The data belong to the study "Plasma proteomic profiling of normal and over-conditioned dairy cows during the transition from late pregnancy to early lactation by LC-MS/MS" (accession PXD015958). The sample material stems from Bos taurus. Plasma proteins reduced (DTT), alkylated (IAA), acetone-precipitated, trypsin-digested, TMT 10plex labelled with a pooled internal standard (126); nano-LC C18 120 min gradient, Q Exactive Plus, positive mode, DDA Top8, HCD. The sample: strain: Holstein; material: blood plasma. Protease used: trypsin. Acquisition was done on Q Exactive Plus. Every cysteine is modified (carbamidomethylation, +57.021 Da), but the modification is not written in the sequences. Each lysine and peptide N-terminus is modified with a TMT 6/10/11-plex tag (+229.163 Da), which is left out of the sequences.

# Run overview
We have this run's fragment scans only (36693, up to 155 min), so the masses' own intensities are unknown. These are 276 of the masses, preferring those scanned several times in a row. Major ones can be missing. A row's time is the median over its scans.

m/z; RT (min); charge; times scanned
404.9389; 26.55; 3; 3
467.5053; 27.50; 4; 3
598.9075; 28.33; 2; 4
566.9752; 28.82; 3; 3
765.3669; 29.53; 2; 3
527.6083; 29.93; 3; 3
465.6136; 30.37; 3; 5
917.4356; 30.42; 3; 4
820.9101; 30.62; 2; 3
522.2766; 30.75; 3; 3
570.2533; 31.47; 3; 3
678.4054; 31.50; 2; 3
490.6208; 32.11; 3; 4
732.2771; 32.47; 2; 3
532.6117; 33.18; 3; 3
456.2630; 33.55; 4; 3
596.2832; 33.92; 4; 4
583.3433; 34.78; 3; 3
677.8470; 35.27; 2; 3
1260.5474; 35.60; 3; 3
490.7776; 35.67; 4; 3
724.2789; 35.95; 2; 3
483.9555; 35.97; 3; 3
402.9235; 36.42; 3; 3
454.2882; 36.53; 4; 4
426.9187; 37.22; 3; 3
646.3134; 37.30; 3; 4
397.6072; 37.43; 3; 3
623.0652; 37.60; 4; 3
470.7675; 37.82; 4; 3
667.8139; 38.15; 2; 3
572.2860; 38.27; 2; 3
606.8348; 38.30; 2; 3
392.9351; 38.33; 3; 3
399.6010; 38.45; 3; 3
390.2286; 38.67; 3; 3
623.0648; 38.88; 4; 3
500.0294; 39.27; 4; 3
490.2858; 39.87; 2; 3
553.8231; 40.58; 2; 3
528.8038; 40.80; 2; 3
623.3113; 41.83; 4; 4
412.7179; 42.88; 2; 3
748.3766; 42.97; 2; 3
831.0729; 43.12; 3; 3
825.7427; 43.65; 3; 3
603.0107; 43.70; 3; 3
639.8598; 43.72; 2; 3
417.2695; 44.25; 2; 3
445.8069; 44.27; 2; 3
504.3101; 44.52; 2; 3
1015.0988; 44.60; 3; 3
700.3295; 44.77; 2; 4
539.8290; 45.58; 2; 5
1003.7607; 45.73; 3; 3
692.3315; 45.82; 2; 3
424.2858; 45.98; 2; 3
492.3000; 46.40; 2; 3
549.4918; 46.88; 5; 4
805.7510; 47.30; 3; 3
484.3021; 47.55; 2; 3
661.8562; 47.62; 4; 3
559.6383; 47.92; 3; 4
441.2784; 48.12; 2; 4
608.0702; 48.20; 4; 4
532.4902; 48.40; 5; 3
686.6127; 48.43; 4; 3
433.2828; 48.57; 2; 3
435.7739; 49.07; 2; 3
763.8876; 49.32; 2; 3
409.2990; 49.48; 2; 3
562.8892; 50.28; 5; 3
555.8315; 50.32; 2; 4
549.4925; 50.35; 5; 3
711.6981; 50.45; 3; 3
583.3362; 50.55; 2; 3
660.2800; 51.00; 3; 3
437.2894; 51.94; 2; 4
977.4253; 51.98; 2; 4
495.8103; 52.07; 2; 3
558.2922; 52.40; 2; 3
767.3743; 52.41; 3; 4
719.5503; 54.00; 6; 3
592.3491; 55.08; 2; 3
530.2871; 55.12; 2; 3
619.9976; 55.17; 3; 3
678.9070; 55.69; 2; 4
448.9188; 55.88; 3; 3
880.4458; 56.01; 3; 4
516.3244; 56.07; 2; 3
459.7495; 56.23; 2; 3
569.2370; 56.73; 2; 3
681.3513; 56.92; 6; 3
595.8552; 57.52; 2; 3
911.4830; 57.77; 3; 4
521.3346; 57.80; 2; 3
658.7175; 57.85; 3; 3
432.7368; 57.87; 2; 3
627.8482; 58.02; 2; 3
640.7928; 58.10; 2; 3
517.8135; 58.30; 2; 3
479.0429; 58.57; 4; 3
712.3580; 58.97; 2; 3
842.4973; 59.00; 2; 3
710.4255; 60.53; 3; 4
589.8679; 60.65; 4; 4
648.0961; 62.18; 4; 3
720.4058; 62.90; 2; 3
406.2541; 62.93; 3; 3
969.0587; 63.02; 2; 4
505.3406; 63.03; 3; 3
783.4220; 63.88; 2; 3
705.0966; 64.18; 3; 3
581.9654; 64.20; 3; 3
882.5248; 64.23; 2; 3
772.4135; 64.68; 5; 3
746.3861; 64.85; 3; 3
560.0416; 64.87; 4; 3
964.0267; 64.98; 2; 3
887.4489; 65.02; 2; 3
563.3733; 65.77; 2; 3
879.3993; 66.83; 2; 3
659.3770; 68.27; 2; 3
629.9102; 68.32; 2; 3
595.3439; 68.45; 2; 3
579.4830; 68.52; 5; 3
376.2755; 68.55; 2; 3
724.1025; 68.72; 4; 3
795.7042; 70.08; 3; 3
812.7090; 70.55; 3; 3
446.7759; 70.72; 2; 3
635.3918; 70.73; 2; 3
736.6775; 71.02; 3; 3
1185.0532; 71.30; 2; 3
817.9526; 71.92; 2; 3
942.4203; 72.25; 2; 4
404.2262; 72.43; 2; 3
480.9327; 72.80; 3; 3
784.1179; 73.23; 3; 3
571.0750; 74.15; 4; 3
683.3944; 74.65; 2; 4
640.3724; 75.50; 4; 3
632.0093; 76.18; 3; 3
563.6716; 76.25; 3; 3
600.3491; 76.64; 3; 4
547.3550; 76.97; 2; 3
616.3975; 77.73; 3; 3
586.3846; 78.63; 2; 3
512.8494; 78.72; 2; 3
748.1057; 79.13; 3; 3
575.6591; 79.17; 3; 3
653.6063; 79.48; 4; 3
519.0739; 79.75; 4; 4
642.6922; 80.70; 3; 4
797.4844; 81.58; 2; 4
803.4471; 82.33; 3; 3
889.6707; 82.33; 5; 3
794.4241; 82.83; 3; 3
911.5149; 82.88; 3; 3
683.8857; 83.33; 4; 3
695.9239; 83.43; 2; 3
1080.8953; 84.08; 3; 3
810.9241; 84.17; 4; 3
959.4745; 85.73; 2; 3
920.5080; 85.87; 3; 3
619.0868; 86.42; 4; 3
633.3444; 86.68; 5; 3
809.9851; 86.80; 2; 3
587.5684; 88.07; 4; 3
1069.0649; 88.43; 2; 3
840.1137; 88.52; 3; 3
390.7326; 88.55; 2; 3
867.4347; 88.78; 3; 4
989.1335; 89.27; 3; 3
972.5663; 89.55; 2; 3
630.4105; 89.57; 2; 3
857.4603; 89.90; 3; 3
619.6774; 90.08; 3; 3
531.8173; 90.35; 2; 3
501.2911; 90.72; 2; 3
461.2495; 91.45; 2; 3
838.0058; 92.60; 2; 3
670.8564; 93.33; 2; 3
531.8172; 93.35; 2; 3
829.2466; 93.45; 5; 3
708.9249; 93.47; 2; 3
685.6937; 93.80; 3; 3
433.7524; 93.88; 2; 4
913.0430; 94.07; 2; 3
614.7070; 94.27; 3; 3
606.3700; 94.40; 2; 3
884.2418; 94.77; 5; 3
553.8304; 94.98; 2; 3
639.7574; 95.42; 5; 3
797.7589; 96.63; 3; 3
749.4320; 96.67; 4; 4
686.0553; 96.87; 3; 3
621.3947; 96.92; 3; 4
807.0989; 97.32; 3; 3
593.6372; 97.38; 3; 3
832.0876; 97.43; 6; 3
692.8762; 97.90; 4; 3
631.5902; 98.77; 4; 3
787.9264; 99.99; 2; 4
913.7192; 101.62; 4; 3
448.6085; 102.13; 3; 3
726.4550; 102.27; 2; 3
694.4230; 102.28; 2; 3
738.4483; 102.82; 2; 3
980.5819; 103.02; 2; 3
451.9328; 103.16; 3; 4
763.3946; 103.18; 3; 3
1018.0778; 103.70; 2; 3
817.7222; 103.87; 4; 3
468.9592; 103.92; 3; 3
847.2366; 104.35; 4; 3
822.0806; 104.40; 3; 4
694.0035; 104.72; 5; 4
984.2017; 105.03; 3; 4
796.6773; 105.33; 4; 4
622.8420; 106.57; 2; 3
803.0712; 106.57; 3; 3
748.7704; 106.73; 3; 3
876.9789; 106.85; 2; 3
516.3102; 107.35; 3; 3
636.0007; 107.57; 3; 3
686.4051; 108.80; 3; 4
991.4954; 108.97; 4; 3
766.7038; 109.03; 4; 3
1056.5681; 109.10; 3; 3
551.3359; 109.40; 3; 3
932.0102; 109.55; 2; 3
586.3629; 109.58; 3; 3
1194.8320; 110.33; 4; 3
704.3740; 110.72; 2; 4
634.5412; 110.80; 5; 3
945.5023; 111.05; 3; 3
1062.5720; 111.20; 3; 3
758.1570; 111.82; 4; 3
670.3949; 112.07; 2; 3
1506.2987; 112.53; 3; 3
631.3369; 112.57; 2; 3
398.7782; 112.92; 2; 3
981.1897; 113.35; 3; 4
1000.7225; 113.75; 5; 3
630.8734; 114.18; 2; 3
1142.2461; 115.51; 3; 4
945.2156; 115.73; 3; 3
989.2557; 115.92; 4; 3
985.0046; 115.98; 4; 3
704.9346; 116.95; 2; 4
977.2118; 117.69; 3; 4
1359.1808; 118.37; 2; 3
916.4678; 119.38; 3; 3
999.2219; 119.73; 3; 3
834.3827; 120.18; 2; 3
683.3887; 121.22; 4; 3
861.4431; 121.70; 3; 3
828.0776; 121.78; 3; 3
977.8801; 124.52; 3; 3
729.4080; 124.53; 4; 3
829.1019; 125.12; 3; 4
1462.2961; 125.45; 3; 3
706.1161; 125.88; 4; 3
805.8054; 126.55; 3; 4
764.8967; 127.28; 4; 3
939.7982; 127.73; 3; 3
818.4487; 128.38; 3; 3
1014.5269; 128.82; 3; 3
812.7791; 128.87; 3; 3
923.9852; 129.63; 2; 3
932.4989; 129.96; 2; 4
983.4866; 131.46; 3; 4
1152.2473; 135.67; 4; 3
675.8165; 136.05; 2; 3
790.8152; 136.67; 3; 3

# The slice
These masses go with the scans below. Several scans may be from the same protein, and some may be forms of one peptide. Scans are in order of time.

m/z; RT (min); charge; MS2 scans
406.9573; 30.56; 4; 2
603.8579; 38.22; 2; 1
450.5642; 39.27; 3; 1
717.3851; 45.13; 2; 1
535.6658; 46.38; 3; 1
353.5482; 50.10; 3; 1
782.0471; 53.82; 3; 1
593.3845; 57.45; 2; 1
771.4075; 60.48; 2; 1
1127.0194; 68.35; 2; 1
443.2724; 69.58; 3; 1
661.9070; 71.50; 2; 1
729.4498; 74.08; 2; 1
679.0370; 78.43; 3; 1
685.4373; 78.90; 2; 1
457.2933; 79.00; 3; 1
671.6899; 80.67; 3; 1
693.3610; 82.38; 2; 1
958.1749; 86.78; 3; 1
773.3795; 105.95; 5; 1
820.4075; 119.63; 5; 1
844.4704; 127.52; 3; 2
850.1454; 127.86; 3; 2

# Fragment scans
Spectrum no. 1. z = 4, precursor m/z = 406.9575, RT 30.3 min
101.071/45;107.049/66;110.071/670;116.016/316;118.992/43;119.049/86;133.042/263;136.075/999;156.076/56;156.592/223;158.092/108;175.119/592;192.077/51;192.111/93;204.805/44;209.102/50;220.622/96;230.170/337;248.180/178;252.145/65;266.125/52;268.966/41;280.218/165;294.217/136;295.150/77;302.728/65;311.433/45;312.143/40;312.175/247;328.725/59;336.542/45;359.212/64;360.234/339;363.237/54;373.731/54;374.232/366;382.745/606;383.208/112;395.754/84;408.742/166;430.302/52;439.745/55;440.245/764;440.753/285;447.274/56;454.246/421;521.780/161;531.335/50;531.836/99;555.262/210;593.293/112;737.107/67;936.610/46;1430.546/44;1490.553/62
Shortlist:
1. KCCYDGAHR (0.99)
Source protein: Complement C5 (C5, F1MY85)
Explained peaks: 110.071 imm(H), 133.042 imm(C(cam)), 136.075 imm(Y), 156.592 y2(2+), 158.092 y1-NH3, 175.119 y1, 192.111 y3(2+), 209.102 internal AH, 220.622 y4(2+), 230.170 whole tag, 266.125 internal GAH, 294.217 b1(2+), 295.150 y2-NH3, 312.175 y2, 374.232 b2(2+), 454.246 b3(2+), 555.262 y5, 593.293 b5(2+)

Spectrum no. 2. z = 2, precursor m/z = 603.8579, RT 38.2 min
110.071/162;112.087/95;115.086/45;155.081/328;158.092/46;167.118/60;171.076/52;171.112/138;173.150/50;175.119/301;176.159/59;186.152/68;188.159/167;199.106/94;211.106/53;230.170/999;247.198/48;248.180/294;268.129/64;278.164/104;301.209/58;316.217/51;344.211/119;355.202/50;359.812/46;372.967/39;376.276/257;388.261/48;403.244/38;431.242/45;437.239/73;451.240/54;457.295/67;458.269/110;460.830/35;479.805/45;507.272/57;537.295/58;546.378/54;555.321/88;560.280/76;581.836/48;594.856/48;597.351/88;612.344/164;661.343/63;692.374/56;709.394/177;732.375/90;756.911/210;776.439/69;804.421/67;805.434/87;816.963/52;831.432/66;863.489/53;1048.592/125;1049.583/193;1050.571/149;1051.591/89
Shortlist:
1. NSETAVK (0.55)
2. something unlisted (0.45)
Source protein: Complement C5 (C5, F1MY85), if the peptide is right
Explained peaks: 230.170 whole tag, 316.217 a1, 344.211 b1, 376.276 y1, 403.244 a2, 431.242 b2, 546.378 y3, 560.280 b3, 594.856 parent-H2O(2+), 661.343 b4, 732.375 b5, 831.432 b6, 863.489 y6

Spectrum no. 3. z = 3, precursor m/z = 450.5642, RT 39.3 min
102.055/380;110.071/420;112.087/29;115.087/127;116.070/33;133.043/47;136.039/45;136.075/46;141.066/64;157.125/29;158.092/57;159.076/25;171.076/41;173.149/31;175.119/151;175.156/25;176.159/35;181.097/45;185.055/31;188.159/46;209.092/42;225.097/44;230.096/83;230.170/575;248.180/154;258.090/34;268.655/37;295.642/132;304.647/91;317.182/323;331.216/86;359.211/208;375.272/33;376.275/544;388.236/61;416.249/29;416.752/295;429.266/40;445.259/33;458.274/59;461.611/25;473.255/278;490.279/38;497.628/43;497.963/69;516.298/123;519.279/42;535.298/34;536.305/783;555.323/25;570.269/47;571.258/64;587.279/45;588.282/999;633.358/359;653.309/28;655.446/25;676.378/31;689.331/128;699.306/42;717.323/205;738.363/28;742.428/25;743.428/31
Shortlist:
1. ENDEPCK (0.99)
Source protein: Complement C5 (C5, F1MY85)
Explained peaks: 102.055 imm(E), 133.043 imm(C(cam)), 230.096 internal PC-CO, 230.170 whole tag, 258.090 internal PC, 268.655 y2(2+), 317.182 y3(2+), 331.216 a1, 359.211 b1, 376.275 y1, 445.259 a2, 473.255 b2, 519.279 y2-NH3, 536.305 y2, 570.269 b3-H2O, 571.258 b3-NH3, 588.282 b3, 633.358 y3, 689.331 a4, 699.306 b4-H2O, 717.323 b4

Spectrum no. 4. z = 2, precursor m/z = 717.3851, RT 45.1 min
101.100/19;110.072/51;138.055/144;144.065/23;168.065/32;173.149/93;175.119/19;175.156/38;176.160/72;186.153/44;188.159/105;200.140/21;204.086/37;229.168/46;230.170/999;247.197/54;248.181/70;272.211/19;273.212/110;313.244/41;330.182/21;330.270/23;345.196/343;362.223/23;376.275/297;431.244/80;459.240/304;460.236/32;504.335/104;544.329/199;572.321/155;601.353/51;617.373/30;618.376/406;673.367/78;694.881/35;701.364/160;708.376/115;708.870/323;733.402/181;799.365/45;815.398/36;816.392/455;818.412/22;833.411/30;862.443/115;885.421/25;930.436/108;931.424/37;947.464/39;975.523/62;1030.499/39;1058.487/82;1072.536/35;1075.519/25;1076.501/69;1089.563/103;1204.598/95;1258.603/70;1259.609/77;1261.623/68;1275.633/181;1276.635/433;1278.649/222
Shortlist:
1. DNLEDNQK (0.99)
Source protein: Complement C5 (C5, F1MY85)
Explained peaks: 230.170 whole tag, 345.196 b1, 376.275 y1, 431.244 a2, 459.240 b2, 504.335 y2, 544.329 a3, 572.321 b3, 601.353 y3-NH3, 618.376 y3, 673.367 a4, 701.364 b4, 708.376 parent-H2O(2+), 708.870 parent-NH3(2+), 733.402 y4, 799.365 b5-NH3, 816.392 b5, 862.443 y5, 930.436 b6, 975.523 y6, 1030.499 a7, 1058.487 b7, 1072.536 y7-NH3, 1089.563 y7

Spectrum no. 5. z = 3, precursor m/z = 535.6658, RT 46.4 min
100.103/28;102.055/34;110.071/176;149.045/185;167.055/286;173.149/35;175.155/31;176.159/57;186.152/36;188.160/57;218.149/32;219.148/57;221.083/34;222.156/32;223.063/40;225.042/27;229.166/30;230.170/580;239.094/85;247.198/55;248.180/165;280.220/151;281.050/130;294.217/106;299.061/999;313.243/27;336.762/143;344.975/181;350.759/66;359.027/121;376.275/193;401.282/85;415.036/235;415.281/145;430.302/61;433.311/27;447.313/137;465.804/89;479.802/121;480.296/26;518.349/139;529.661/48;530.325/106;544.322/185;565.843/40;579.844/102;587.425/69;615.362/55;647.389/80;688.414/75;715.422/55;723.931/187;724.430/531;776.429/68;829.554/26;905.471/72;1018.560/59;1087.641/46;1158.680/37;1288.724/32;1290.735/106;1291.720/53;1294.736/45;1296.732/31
Shortlist:
1. KIEEEAAK (0.99)
Source protein: Complement C5 (C5, F1MY85)
Explained peaks: 102.055 imm(E), 230.170 whole tag, 294.217 b1(2+), 350.759 b2(2+), 376.275 y1, 415.281 b3(2+), 447.313 y2, 479.802 b4(2+), 518.349 y3, 529.661 parent-H2O(3+), 544.322 b5(2+), 579.844 b6(2+), 587.425 b1, 615.362 b7(2+), 647.389 y4, 776.429 y5, 829.554 b3, 905.471 y6, 1018.560 y7, 1087.641 b5, 1158.680 b6

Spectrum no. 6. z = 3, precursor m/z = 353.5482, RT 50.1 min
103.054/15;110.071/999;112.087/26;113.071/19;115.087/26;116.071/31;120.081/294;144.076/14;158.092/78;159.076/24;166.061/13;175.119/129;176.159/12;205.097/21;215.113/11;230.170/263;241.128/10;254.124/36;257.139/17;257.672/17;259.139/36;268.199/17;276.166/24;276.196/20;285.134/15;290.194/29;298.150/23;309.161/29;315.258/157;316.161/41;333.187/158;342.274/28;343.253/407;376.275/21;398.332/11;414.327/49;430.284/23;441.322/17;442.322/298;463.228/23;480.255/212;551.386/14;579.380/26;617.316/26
Shortlist:
1. IVHFGTR (0.90)
Source protein: Complement C5 (C5, F1MY85)
Explained peaks: 110.071 imm(H), 112.087 imm(R-NH3), 120.081 imm(F), 158.092 y1-NH3, 159.076 internal GT, 175.119 y1, 205.097 internal FG, 230.170 whole tag, 257.139 internal HF-CO, 259.139 y2-NH3, 276.166 y2, 285.134 internal HF, 290.194 b3(2+), 309.161 y5(2+), 315.258 a1, 316.161 y3-NH3, 333.187 y3, 343.253 b1, 414.327 a2, 442.322 b2, 463.228 y4-NH3, 480.255 y4, 551.386 a3, 579.380 b3, 617.316 y5

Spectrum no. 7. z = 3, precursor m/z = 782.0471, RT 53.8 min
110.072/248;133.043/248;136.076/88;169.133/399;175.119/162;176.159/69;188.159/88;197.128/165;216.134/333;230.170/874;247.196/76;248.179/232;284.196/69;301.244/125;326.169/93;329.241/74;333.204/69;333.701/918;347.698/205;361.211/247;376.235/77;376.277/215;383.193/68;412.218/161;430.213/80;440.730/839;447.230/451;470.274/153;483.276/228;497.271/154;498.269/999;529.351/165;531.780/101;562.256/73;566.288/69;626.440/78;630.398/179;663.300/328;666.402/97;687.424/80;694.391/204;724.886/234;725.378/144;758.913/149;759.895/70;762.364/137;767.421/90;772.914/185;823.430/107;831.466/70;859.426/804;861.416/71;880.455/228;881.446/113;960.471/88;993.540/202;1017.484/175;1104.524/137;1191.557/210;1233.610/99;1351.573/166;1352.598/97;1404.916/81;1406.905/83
Shortlist:
1. MHPVEGICSSGTPVTDSQGR (0.99)
Source protein: Complement C5 (C5, F1MY85)
Explained peaks: 110.072 imm(H), 133.043 imm(C(cam)), 169.133 internal PV-CO, 175.119 y1, 197.128 internal PV, 230.170 whole tag, 326.169 internal PVE, 347.698 b4(2+), 361.211 b1, 383.193 internal PVEG, 412.218 b5(2+), 430.213 y8(2+), 440.730 b6(2+), 447.230 y4, 470.274 a2, 497.271 b7(2+), 498.269 b2, 562.256 y5, 663.300 y6, 694.391 b4, 762.364 y7, 823.430 b5, 859.426 y8, 880.455 b6, 960.471 y9, 993.540 b7, 1017.484 y10, 1104.524 y11, 1191.557 y12, 1351.573 y13

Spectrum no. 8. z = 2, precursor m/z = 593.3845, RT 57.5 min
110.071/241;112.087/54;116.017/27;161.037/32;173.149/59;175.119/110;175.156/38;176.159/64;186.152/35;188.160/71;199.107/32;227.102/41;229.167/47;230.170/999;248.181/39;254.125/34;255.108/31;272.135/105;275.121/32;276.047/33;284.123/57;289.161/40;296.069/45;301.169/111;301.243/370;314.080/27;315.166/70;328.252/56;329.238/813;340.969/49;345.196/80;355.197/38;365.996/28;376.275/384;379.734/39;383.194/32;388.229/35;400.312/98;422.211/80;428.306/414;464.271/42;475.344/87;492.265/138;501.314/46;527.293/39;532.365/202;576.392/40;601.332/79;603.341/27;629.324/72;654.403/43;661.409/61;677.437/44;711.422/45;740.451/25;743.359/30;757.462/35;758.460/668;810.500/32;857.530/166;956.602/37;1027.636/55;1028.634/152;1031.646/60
Shortlist:
1. VVPEGVK (0.99)
Source protein: Complement C5 (C5, F1MY85)
Explained peaks: 199.107 internal PE-CO, 227.102 internal PE, 230.170 whole tag, 284.123 internal PEG, 301.243 a1, 329.238 b1, 376.275 y1, 379.734 y5(2+), 383.194 internal VPEG, 400.312 a2, 428.306 b2, 475.344 y2, 532.365 y3, 654.403 b4, 661.409 y4, 711.422 b5, 740.451 y5-H2O, 758.460 y5, 857.530 y6

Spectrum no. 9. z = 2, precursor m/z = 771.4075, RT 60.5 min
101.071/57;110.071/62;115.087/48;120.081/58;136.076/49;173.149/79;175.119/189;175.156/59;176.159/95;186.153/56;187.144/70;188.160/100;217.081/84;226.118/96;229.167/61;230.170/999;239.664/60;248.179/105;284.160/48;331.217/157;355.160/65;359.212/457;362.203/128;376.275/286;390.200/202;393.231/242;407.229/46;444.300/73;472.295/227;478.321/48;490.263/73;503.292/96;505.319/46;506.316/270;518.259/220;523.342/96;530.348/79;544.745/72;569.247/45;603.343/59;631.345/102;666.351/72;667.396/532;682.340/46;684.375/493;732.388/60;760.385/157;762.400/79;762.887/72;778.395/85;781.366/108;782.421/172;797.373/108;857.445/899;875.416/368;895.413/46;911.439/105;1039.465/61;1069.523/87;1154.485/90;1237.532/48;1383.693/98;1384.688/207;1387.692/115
Shortlist:
1. CQLEN[Deamidated]GSFK (0.99)
Source protein: Complement C5 (C5, F1MY85)
Explained peaks: 101.071 imm(Q), 120.081 imm(F), 230.170 whole tag, 362.203 a1, 376.275 y1, 390.200 b1, 490.263 a2, 506.316 y2-NH3, 518.259 b2, 523.342 y2, 603.343 a3, 631.345 b3, 667.396 y4, 732.388 a4, 760.385 b4, 762.400 parent-H2O(2+), 762.887 parent-NH3(2+), 782.421 y5, 875.416 b5

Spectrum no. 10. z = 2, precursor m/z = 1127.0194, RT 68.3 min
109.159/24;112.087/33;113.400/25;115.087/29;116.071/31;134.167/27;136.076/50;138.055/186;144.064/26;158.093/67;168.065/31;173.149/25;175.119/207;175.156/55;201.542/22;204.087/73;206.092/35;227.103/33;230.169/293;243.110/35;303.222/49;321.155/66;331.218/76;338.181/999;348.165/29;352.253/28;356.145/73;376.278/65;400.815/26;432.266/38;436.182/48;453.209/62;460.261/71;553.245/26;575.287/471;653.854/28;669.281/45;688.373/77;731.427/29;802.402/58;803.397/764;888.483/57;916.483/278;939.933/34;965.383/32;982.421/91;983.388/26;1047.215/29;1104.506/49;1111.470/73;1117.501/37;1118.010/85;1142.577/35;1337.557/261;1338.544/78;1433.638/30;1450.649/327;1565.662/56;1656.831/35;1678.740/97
Shortlist:
1. TEDLDLPEENQASEDYR (0.99)
Source protein: Complement C5 (C5, F1MY85)
Explained peaks: 112.087 imm(R-NH3), 136.076 imm(Y), 158.093 y1-NH3, 175.119 y1, 227.103 internal PE, 230.169 whole tag, 243.110 internal NQ, 303.222 a1, 321.155 y2-NH3, 331.218 b1, 338.181 y2, 356.145 internal PEE, 432.266 a2, 436.182 y3-NH3, 453.209 y3, 460.261 b2, 575.287 b3, 669.281 y5, 688.373 b4, 803.397 b5, 888.483 a6, 916.483 b6, 982.421 y8, 1111.470 y9, 1118.010 parent-H2O(2+), 1142.577 b8, 1337.557 y11, 1450.649 y12, 1565.662 y13, 1678.740 y14

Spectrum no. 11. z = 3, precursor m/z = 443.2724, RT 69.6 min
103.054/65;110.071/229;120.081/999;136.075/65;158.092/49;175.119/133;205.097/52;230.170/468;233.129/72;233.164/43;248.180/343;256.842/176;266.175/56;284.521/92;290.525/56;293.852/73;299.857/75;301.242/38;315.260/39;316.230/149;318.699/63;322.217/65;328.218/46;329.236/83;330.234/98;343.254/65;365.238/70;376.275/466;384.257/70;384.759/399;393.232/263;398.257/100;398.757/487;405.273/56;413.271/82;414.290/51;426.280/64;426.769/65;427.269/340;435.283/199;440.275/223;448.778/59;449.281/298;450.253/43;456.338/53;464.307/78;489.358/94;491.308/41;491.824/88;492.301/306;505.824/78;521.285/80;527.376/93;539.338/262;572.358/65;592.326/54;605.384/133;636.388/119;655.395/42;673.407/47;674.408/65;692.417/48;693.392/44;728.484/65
Shortlist:
1. YVLSPYK (0.99)
Source protein: Complement C5 (C5, F1MY85)
Explained peaks: 136.075 imm(Y), 230.170 whole tag, 318.699 y3(2+), 365.238 a1, 376.275 y1, 393.232 b1, 464.307 a2, 492.301 b2, 539.338 y2, 605.384 b3, 636.388 y3, 674.408 b4-H2O, 692.417 b4

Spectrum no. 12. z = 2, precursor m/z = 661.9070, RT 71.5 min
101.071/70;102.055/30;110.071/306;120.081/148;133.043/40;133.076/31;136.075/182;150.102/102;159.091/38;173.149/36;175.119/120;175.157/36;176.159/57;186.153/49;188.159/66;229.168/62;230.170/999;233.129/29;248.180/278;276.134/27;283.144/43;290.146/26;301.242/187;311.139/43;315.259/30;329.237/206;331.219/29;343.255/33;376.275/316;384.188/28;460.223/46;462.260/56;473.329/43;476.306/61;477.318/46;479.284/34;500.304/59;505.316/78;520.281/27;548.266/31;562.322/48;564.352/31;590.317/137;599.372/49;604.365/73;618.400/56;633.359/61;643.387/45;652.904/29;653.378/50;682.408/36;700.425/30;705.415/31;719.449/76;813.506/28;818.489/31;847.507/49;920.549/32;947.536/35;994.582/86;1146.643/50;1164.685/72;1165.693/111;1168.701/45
Shortlist:
1. VFQTLEK (0.99)
Source protein: Complement C5 (C5, F1MY85)
Explained peaks: 101.071 imm(Q), 102.055 imm(E), 120.081 imm(F), 230.170 whole tag, 301.242 a1, 329.237 b1, 376.275 y1, 476.306 b2, 505.316 y2, 604.365 b3, 618.400 y3, 652.904 parent-H2O(2+), 705.415 b4, 719.449 y4, 818.489 b5, 847.507 y5, 947.536 b6, 994.582 y6

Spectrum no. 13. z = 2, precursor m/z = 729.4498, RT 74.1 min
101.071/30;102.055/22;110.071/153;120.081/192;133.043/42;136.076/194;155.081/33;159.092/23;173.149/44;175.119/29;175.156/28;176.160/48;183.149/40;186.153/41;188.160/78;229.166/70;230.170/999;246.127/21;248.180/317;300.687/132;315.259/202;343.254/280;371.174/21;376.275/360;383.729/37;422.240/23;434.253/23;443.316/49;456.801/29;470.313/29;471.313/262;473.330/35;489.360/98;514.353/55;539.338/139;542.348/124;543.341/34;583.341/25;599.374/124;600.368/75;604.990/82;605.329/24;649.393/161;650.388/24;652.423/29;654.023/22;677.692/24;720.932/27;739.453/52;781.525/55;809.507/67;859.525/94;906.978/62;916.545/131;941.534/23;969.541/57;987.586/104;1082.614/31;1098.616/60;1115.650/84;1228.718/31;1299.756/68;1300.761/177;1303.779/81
Shortlist:
1. IQAGPICIK (0.99)
Source protein: Complement C5 (C5, F1MY85)
Explained peaks: 101.071 imm(Q), 133.043 imm(C(cam)), 230.170 whole tag, 315.259 a1, 343.254 b1, 371.174 internal PIC, 376.275 y1, 443.316 a2, 471.313 b2, 489.360 y2, 514.353 a3, 542.348 b3, 599.374 b4, 649.393 y3, 720.932 parent-NH3(2+), 809.507 b6, 859.525 y5, 916.545 y6, 969.541 b7, 987.586 y7, 1082.614 b8, 1098.616 y8-NH3, 1115.650 y8

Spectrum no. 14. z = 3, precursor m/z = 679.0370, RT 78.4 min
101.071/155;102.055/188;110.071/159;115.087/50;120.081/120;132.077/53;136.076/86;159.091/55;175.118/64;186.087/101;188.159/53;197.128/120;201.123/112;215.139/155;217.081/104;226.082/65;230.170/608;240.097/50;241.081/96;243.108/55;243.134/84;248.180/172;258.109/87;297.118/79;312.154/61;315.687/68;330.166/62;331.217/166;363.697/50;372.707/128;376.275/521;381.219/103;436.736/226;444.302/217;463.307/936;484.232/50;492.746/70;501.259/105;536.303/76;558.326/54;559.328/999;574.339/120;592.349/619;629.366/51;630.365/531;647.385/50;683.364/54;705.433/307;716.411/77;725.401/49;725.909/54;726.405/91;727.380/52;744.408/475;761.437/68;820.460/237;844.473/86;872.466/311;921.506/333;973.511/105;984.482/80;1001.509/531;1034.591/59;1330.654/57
Shortlist:
1. TLDANQEITDLESK (0.99)
Source protein: Complement C5 (C5, F1MY85)
Explained peaks: 101.071 imm(Q), 102.055 imm(E), 186.087 internal AN, 197.128 internal IT-H2O, 215.139 internal IT, 217.081 internal TD, 230.170 whole tag, 240.097 internal QE-H2O, 243.108 internal NQ, 243.134 internal EI, 258.109 internal QE, 312.154 internal ITD-H2O, 330.166 internal ITD, 331.217 b1, 376.275 y1, 444.302 b2, 463.307 y2, 559.328 b3, 574.339 y3-H2O, 592.349 y3, 630.365 b4, 705.433 y4, 716.411 a5, 727.380 b5-NH3, 744.408 b5, 820.460 y5, 844.473 a6, 872.466 b6, 921.506 y6, 973.511 a7, 984.482 b7-NH3, 1001.509 b7, 1034.591 y7

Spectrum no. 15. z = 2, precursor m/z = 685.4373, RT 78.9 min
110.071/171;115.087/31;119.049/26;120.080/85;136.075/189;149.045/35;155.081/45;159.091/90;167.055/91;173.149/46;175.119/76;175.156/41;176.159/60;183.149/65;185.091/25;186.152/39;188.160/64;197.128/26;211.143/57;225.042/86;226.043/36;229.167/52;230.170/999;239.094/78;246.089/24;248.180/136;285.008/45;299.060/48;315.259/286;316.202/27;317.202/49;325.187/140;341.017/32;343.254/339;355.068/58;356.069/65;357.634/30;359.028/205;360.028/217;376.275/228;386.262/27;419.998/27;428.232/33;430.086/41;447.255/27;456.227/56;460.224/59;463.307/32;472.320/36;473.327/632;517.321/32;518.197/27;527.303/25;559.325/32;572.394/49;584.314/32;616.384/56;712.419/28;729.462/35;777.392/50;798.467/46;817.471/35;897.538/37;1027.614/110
Shortlist:
1. IPLNMVPK (0.99)
Source protein: Complement C5 (C5, F1MY85)
Explained peaks: 230.170 whole tag, 315.259 a1, 325.187 internal PLN, 343.254 b1, 376.275 y1, 456.227 internal PLNM, 473.327 y2, 572.394 y3, 798.467 b5, 817.471 y5, 897.538 b6, 1027.614 y7

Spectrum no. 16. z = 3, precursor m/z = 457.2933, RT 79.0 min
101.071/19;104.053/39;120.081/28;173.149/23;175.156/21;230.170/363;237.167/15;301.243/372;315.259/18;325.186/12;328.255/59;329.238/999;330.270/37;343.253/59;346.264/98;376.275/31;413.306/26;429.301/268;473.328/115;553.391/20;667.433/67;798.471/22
The same neutral mass as scan 15, in a different charge state and at about the same time. Shared peaks include that scan's b1, b5, y1 and y2.
Shortlist:
1. IPLNMVPK (0.90)
Source protein: Complement C5 (C5, F1MY85)
Explained peaks: 104.053 imm(M), 230.170 whole tag, 237.167 y2(2+), 315.259 a1, 343.253 b1, 376.275 y1, 473.328 y2, 553.391 b3, 667.433 b4, 798.471 b5

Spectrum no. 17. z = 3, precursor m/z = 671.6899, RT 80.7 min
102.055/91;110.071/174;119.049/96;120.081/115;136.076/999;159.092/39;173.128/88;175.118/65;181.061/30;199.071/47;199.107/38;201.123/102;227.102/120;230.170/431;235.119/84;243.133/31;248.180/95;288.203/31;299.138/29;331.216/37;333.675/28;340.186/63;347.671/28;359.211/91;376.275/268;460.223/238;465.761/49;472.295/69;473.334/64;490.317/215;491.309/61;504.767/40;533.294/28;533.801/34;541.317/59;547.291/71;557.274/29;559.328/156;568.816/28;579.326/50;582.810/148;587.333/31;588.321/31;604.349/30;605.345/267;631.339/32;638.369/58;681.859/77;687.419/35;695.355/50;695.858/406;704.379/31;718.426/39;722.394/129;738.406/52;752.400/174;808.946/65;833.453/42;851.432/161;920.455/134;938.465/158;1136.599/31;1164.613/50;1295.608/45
Shortlist:
1. ELSYESLEDLN[Deamidated]NK (0.80)
2. ELSYESLEDLNN[Deamidated]K (0.10)
The site of the modification is ambiguous.
Source protein: Complement C5 (C5, F1MY85)
Explained peaks, assuming the first: 102.055 imm(E), 136.076 imm(Y), 173.128 internal LS-CO, 201.123 internal LS, 230.170 whole tag, 243.133 internal LE, 331.216 a1, 359.211 b1, 376.275 y1, 472.295 b2, 490.317 y2, 541.317 b3-H2O, 559.328 b3, 587.333 y3-H2O, 588.321 y3-NH3, 605.345 y3, 704.379 b4-H2O, 718.426 y4, 722.394 b4, 833.453 y5, 851.432 b5, 920.455 b6-H2O, 938.465 b6, 1295.608 b9

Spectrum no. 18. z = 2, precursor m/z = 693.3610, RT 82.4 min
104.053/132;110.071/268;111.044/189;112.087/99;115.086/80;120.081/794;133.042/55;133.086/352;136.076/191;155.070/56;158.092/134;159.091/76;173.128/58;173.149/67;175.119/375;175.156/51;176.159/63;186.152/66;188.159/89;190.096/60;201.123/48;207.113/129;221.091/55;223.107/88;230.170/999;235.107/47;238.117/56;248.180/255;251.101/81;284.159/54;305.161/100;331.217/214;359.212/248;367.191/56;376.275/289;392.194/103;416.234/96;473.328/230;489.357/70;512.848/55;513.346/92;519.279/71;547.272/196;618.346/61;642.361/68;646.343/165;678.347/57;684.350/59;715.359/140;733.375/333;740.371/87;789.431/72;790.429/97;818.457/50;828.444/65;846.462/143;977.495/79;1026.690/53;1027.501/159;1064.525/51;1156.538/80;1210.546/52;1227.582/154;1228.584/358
Shortlist:
1. EGMVSIMSFR (0.99)
Source protein: Complement C5 (C5, F1MY85)
Explained peaks: 104.053 imm(M), 112.087 imm(R-NH3), 120.081 imm(F), 158.092 y1-NH3, 173.128 internal SI-CO, 175.119 y1, 201.123 internal SI, 207.113 internal SF-CO, 230.170 whole tag, 235.107 internal SF, 305.161 y2-NH3, 331.217 a1, 359.212 b1, 392.194 y3-NH3, 416.234 b2, 519.279 a3, 547.272 b3, 618.346 a4, 646.343 b4, 684.350 parent-H2O(2+), 715.359 b5-H2O, 733.375 b5, 740.371 y6, 818.457 a6, 828.444 b6-H2O, 846.462 b6, 977.495 b7, 1027.501 y9, 1064.525 b8

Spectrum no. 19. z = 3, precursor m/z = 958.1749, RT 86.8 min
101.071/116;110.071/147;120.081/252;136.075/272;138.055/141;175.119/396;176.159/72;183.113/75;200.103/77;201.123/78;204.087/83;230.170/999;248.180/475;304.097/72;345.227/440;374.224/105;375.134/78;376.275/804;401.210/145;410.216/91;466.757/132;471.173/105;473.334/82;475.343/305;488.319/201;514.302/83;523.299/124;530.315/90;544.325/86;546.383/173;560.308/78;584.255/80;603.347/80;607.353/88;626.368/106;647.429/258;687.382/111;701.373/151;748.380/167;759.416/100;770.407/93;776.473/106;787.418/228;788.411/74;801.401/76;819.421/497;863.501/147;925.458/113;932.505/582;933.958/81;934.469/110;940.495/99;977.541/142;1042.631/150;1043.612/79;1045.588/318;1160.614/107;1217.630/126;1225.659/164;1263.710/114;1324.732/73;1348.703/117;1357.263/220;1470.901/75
Shortlist:
1. AMQSTALIN[Deamidated]GMAQVTFNSETAVK as its M+1 isotope (0.90)
Source protein: Complement C5 (C5, F1MY85)
Explained peaks: 101.071 imm(Q), 120.081 imm(F), 230.170 whole tag, 304.097 internal N[Deamidated]GM, 375.134 internal N[Deamidated]GMA, 376.275 y1, 475.343 y2, 546.383 y3, 560.308 b3, 647.429 y4, 748.380 b5, 776.473 y5, 801.401 b6-H2O, 819.421 b6, 863.501 y6, 932.505 b7, 977.541 y7, 1045.588 b8, 1160.614 b9, 1217.630 b10, 1225.659 y9, 1324.732 y10

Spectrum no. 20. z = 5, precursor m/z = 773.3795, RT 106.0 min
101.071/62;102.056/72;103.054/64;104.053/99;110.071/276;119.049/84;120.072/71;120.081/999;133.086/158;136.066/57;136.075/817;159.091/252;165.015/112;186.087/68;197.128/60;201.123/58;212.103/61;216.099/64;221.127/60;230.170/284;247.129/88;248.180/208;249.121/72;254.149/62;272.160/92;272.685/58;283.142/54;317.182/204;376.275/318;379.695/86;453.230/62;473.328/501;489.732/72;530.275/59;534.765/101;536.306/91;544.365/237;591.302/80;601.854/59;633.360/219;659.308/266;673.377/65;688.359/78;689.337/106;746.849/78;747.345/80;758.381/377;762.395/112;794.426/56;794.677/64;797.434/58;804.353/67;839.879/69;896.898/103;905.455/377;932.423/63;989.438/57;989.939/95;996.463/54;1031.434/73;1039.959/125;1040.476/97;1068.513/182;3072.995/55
Shortlist:
1. DNAEVFYLAGLTFLTNANADDTRENDEPCK as its M+1 isotope (0.99)
Source protein: Complement C5 (C5, F1MY85)
Explained peaks: 102.056 imm(E), 120.081 imm(F), 136.075 imm(Y), 186.087 internal NA, 216.099 internal TN, 221.127 internal TF-CO, 230.170 whole tag, 249.121 internal TF, 254.149 internal GLT-H2O, 272.160 internal GLT, 317.182 y3(2+), 376.275 y1, 530.275 b3, 536.306 y2, 633.360 y3, 659.308 b4, 689.337 y9(2+), 746.849 y10(2+), 747.345 y10(2+) iso1, 758.381 b5, 762.395 y4, 804.353 y11(2+), 839.879 y12(2+), 896.898 y13(2+), 905.455 b6, 932.423 y14(2+), 989.438 y15(2+), 989.939 y15(2+) iso1, 1031.434 y16-NH3(2+), 1039.959 y16(2+), 1068.513 b7

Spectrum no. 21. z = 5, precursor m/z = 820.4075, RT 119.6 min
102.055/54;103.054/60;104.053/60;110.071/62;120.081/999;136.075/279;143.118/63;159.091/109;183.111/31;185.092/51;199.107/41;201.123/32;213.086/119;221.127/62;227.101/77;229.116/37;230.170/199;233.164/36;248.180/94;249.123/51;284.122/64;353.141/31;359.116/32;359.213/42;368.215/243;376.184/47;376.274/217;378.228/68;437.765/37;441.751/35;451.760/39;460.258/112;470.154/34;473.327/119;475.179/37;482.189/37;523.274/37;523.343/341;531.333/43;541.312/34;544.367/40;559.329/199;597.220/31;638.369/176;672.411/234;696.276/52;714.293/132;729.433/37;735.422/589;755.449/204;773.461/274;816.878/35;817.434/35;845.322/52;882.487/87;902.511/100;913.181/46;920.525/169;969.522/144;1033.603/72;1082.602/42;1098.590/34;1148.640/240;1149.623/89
Shortlist:
1. ETVLTFIDPEGSEVDMVEENDYTGIISFPDFK as its M+3 isotope (0.65)
2. ETVLTFIDPEGSEVDMVEEN[Deamidated]DYTGIISFPDFK as its M+2 isotope (0.25)
Either deamidation, or the instrument picked a heavier isotope.
Source protein: Complement C5 (C5, F1MY85)
Explained peaks, assuming the first: 102.055 imm(E), 104.053 imm(M), 120.081 imm(F), 136.075 imm(Y), 183.111 internal TV-H2O, 185.092 internal DP-CO, 199.107 internal PE-CO, 201.123 internal TV, 213.086 internal DP, 221.127 internal TF-CO, 227.101 internal PE, 229.116 internal ID, 230.170 whole tag, 249.123 internal TF, 284.122 internal PEG, 359.213 b1, 368.215 y4(2+), 376.184 internal FID, 376.274 y1, 441.751 y5(2+), 460.258 b2, 523.343 y2, 531.333 a3, 541.312 b3-H2O, 559.329 b3, 638.369 y3, 672.411 b4, 735.422 y4, 755.449 b5-H2O, 773.461 b5, 882.487 y5, 902.511 b6-H2O, 920.525 b6, 969.522 y6, 1033.603 b7, 1082.602 y7, 1148.640 b8

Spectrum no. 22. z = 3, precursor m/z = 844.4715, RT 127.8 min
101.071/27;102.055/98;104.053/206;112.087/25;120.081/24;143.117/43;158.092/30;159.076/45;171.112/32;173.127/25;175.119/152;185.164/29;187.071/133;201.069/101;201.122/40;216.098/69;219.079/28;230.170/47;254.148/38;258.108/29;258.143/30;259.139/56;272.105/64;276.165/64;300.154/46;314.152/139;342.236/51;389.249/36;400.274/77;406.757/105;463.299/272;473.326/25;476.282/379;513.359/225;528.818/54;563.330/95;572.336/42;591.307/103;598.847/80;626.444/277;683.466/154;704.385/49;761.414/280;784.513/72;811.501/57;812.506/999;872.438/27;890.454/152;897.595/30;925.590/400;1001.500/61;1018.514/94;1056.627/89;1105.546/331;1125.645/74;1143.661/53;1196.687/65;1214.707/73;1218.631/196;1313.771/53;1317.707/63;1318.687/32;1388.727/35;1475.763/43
Shortlist:
1. GLLIGEIMSAVLSQEGIDSLTR (0.99)
Source protein: Complement C5 (C5, F1MY85)
Explained peaks: 101.071 imm(Q), 102.055 imm(E), 104.053 imm(M), 112.087 imm(R-NH3), 143.117 internal IG-CO, 158.092 y1-NH3, 159.076 internal SA, 171.112 internal IG, 173.127 internal LS-CO, 175.119 y1, 187.071 internal GE, 201.069 internal MS-H2O, 201.122 internal LS, 216.098 internal SQ, 219.079 internal MS, 230.170 whole tag, 258.108 internal QE, 258.143 internal SAV, 259.139 y2-NH3, 276.165 y2, 300.154 internal IGE, 389.249 y3, 400.274 b2, 476.282 y4, 513.359 b3, 591.307 y5, 626.444 b4, 683.466 b5, 704.385 y6, 761.414 y7, 784.513 a6, 812.506 b6, 872.438 y8-H2O, 890.454 y8, 897.595 a7, 925.590 b7, 1018.514 y9, 1056.627 b8, 1105.546 y10, 1125.645 b9-H2O, 1143.661 b9, 1196.687 b10-H2O, 1214.707 b10, 1218.631 y11, 1313.771 b11, 1317.707 y12, 1388.727 y13, 1475.763 y14

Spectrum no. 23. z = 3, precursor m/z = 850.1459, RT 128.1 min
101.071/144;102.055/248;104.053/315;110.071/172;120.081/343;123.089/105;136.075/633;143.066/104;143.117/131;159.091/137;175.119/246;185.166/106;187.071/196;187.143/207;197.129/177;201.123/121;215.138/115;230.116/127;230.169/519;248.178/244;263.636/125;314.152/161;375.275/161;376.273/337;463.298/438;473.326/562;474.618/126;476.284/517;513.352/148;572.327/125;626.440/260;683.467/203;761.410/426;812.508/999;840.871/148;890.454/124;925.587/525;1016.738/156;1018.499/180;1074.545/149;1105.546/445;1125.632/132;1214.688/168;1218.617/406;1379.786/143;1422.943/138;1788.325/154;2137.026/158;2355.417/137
Shortlist:
1. GLLIGEIM[Oxidation]SAVLSQEGIDSLTR as its M+1 isotope (0.90)
Source protein: Complement C5 (C5, F1MY85)
Explained peaks: 101.071 imm(Q), 102.055 imm(E), 104.053 imm(M), 175.119 y1, 187.071 internal GE, 187.143 internal LT-CO, 197.129 internal LT-H2O, 201.123 internal LS, 215.138 internal LT, 230.169 whole tag, 476.284 y4, 513.352 b3, 626.440 b4, 683.467 b5, 761.410 y7, 812.508 b6, 890.454 y8, 925.587 b7, 1018.499 y9, 1074.545 y20(2+), 1105.546 y10, 1218.617 y11

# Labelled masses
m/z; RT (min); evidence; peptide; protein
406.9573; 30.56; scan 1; KCCYDGAHR; Complement C5 (F1MY85)
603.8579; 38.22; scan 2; NSETAVK (uncertain); Complement C5 (F1MY85), if the peptide is right
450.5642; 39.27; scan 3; ENDEPCK; Complement C5 (F1MY85)
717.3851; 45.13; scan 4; DNLEDNQK; Complement C5 (F1MY85)
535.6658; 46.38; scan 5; KIEEEAAK; Complement C5 (F1MY85)
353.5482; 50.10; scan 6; IVHFGTR; Complement C5 (F1MY85)
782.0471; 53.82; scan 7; MHPVEGICSSGTPVTDSQGR; Complement C5 (F1MY85)
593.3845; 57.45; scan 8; VVPEGVK; Complement C5 (F1MY85)
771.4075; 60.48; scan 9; CQLEN[Deamidated]GSFK; Complement C5 (F1MY85)
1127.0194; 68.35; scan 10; TEDLDLPEENQASEDYR; Complement C5 (F1MY85)
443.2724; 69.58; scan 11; YVLSPYK; Complement C5 (F1MY85)
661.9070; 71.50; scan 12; VFQTLEK; Complement C5 (F1MY85)
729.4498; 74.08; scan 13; IQAGPICIK; Complement C5 (F1MY85)
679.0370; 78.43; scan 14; TLDANQEITDLESK; Complement C5 (F1MY85)
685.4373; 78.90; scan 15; IPLNMVPK; Complement C5 (F1MY85)
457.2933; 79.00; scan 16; IPLNMVPK; Complement C5 (F1MY85)
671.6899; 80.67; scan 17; ELSYESLEDLN[Deamidated]NK (site uncertain); Complement C5 (F1MY85)
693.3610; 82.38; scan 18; EGMVSIMSFR; Complement C5 (F1MY85)
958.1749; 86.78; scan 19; AMQSTALIN[Deamidated]GMAQVTFNSETAVK as its M+1 isotope; Complement C5 (F1MY85)
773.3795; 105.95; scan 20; DNAEVFYLAGLTFLTNANADDTRENDEPCK as its M+1 isotope; Complement C5 (F1MY85)
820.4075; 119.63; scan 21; ETVLTFIDPEGSEVDMVEENDYTGIISFPDFK as its M+3 isotope (uncertain); Complement C5 (F1MY85)
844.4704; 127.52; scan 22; GLLIGEIMSAVLSQEGIDSLTR; Complement C5 (F1MY85)
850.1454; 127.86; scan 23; GLLIGEIM[Oxidation]SAVLSQEGIDSLTR as its M+1 isotope; Complement C5 (F1MY85)

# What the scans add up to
- Scans 1, 3, 4, 5, 6, 7, 8, 9, 10, 11, 12, 13, 14, 15, 16, 17, 18, 19, 20, 21, 22 and 23: 20 peptides of Complement C5 (C5, F1MY85). These scans cover residues 158-189, 273-280, 286-321, 347-353, 394-407, 437-453, 509-515, 623-629, 641-670, 682-689, 697-705, 718-726, 859-878, 929-935, 963-970, 981-1002, 1051-1060 and 1111-1119 of its 1677 residues. Scan 2 may belong here too.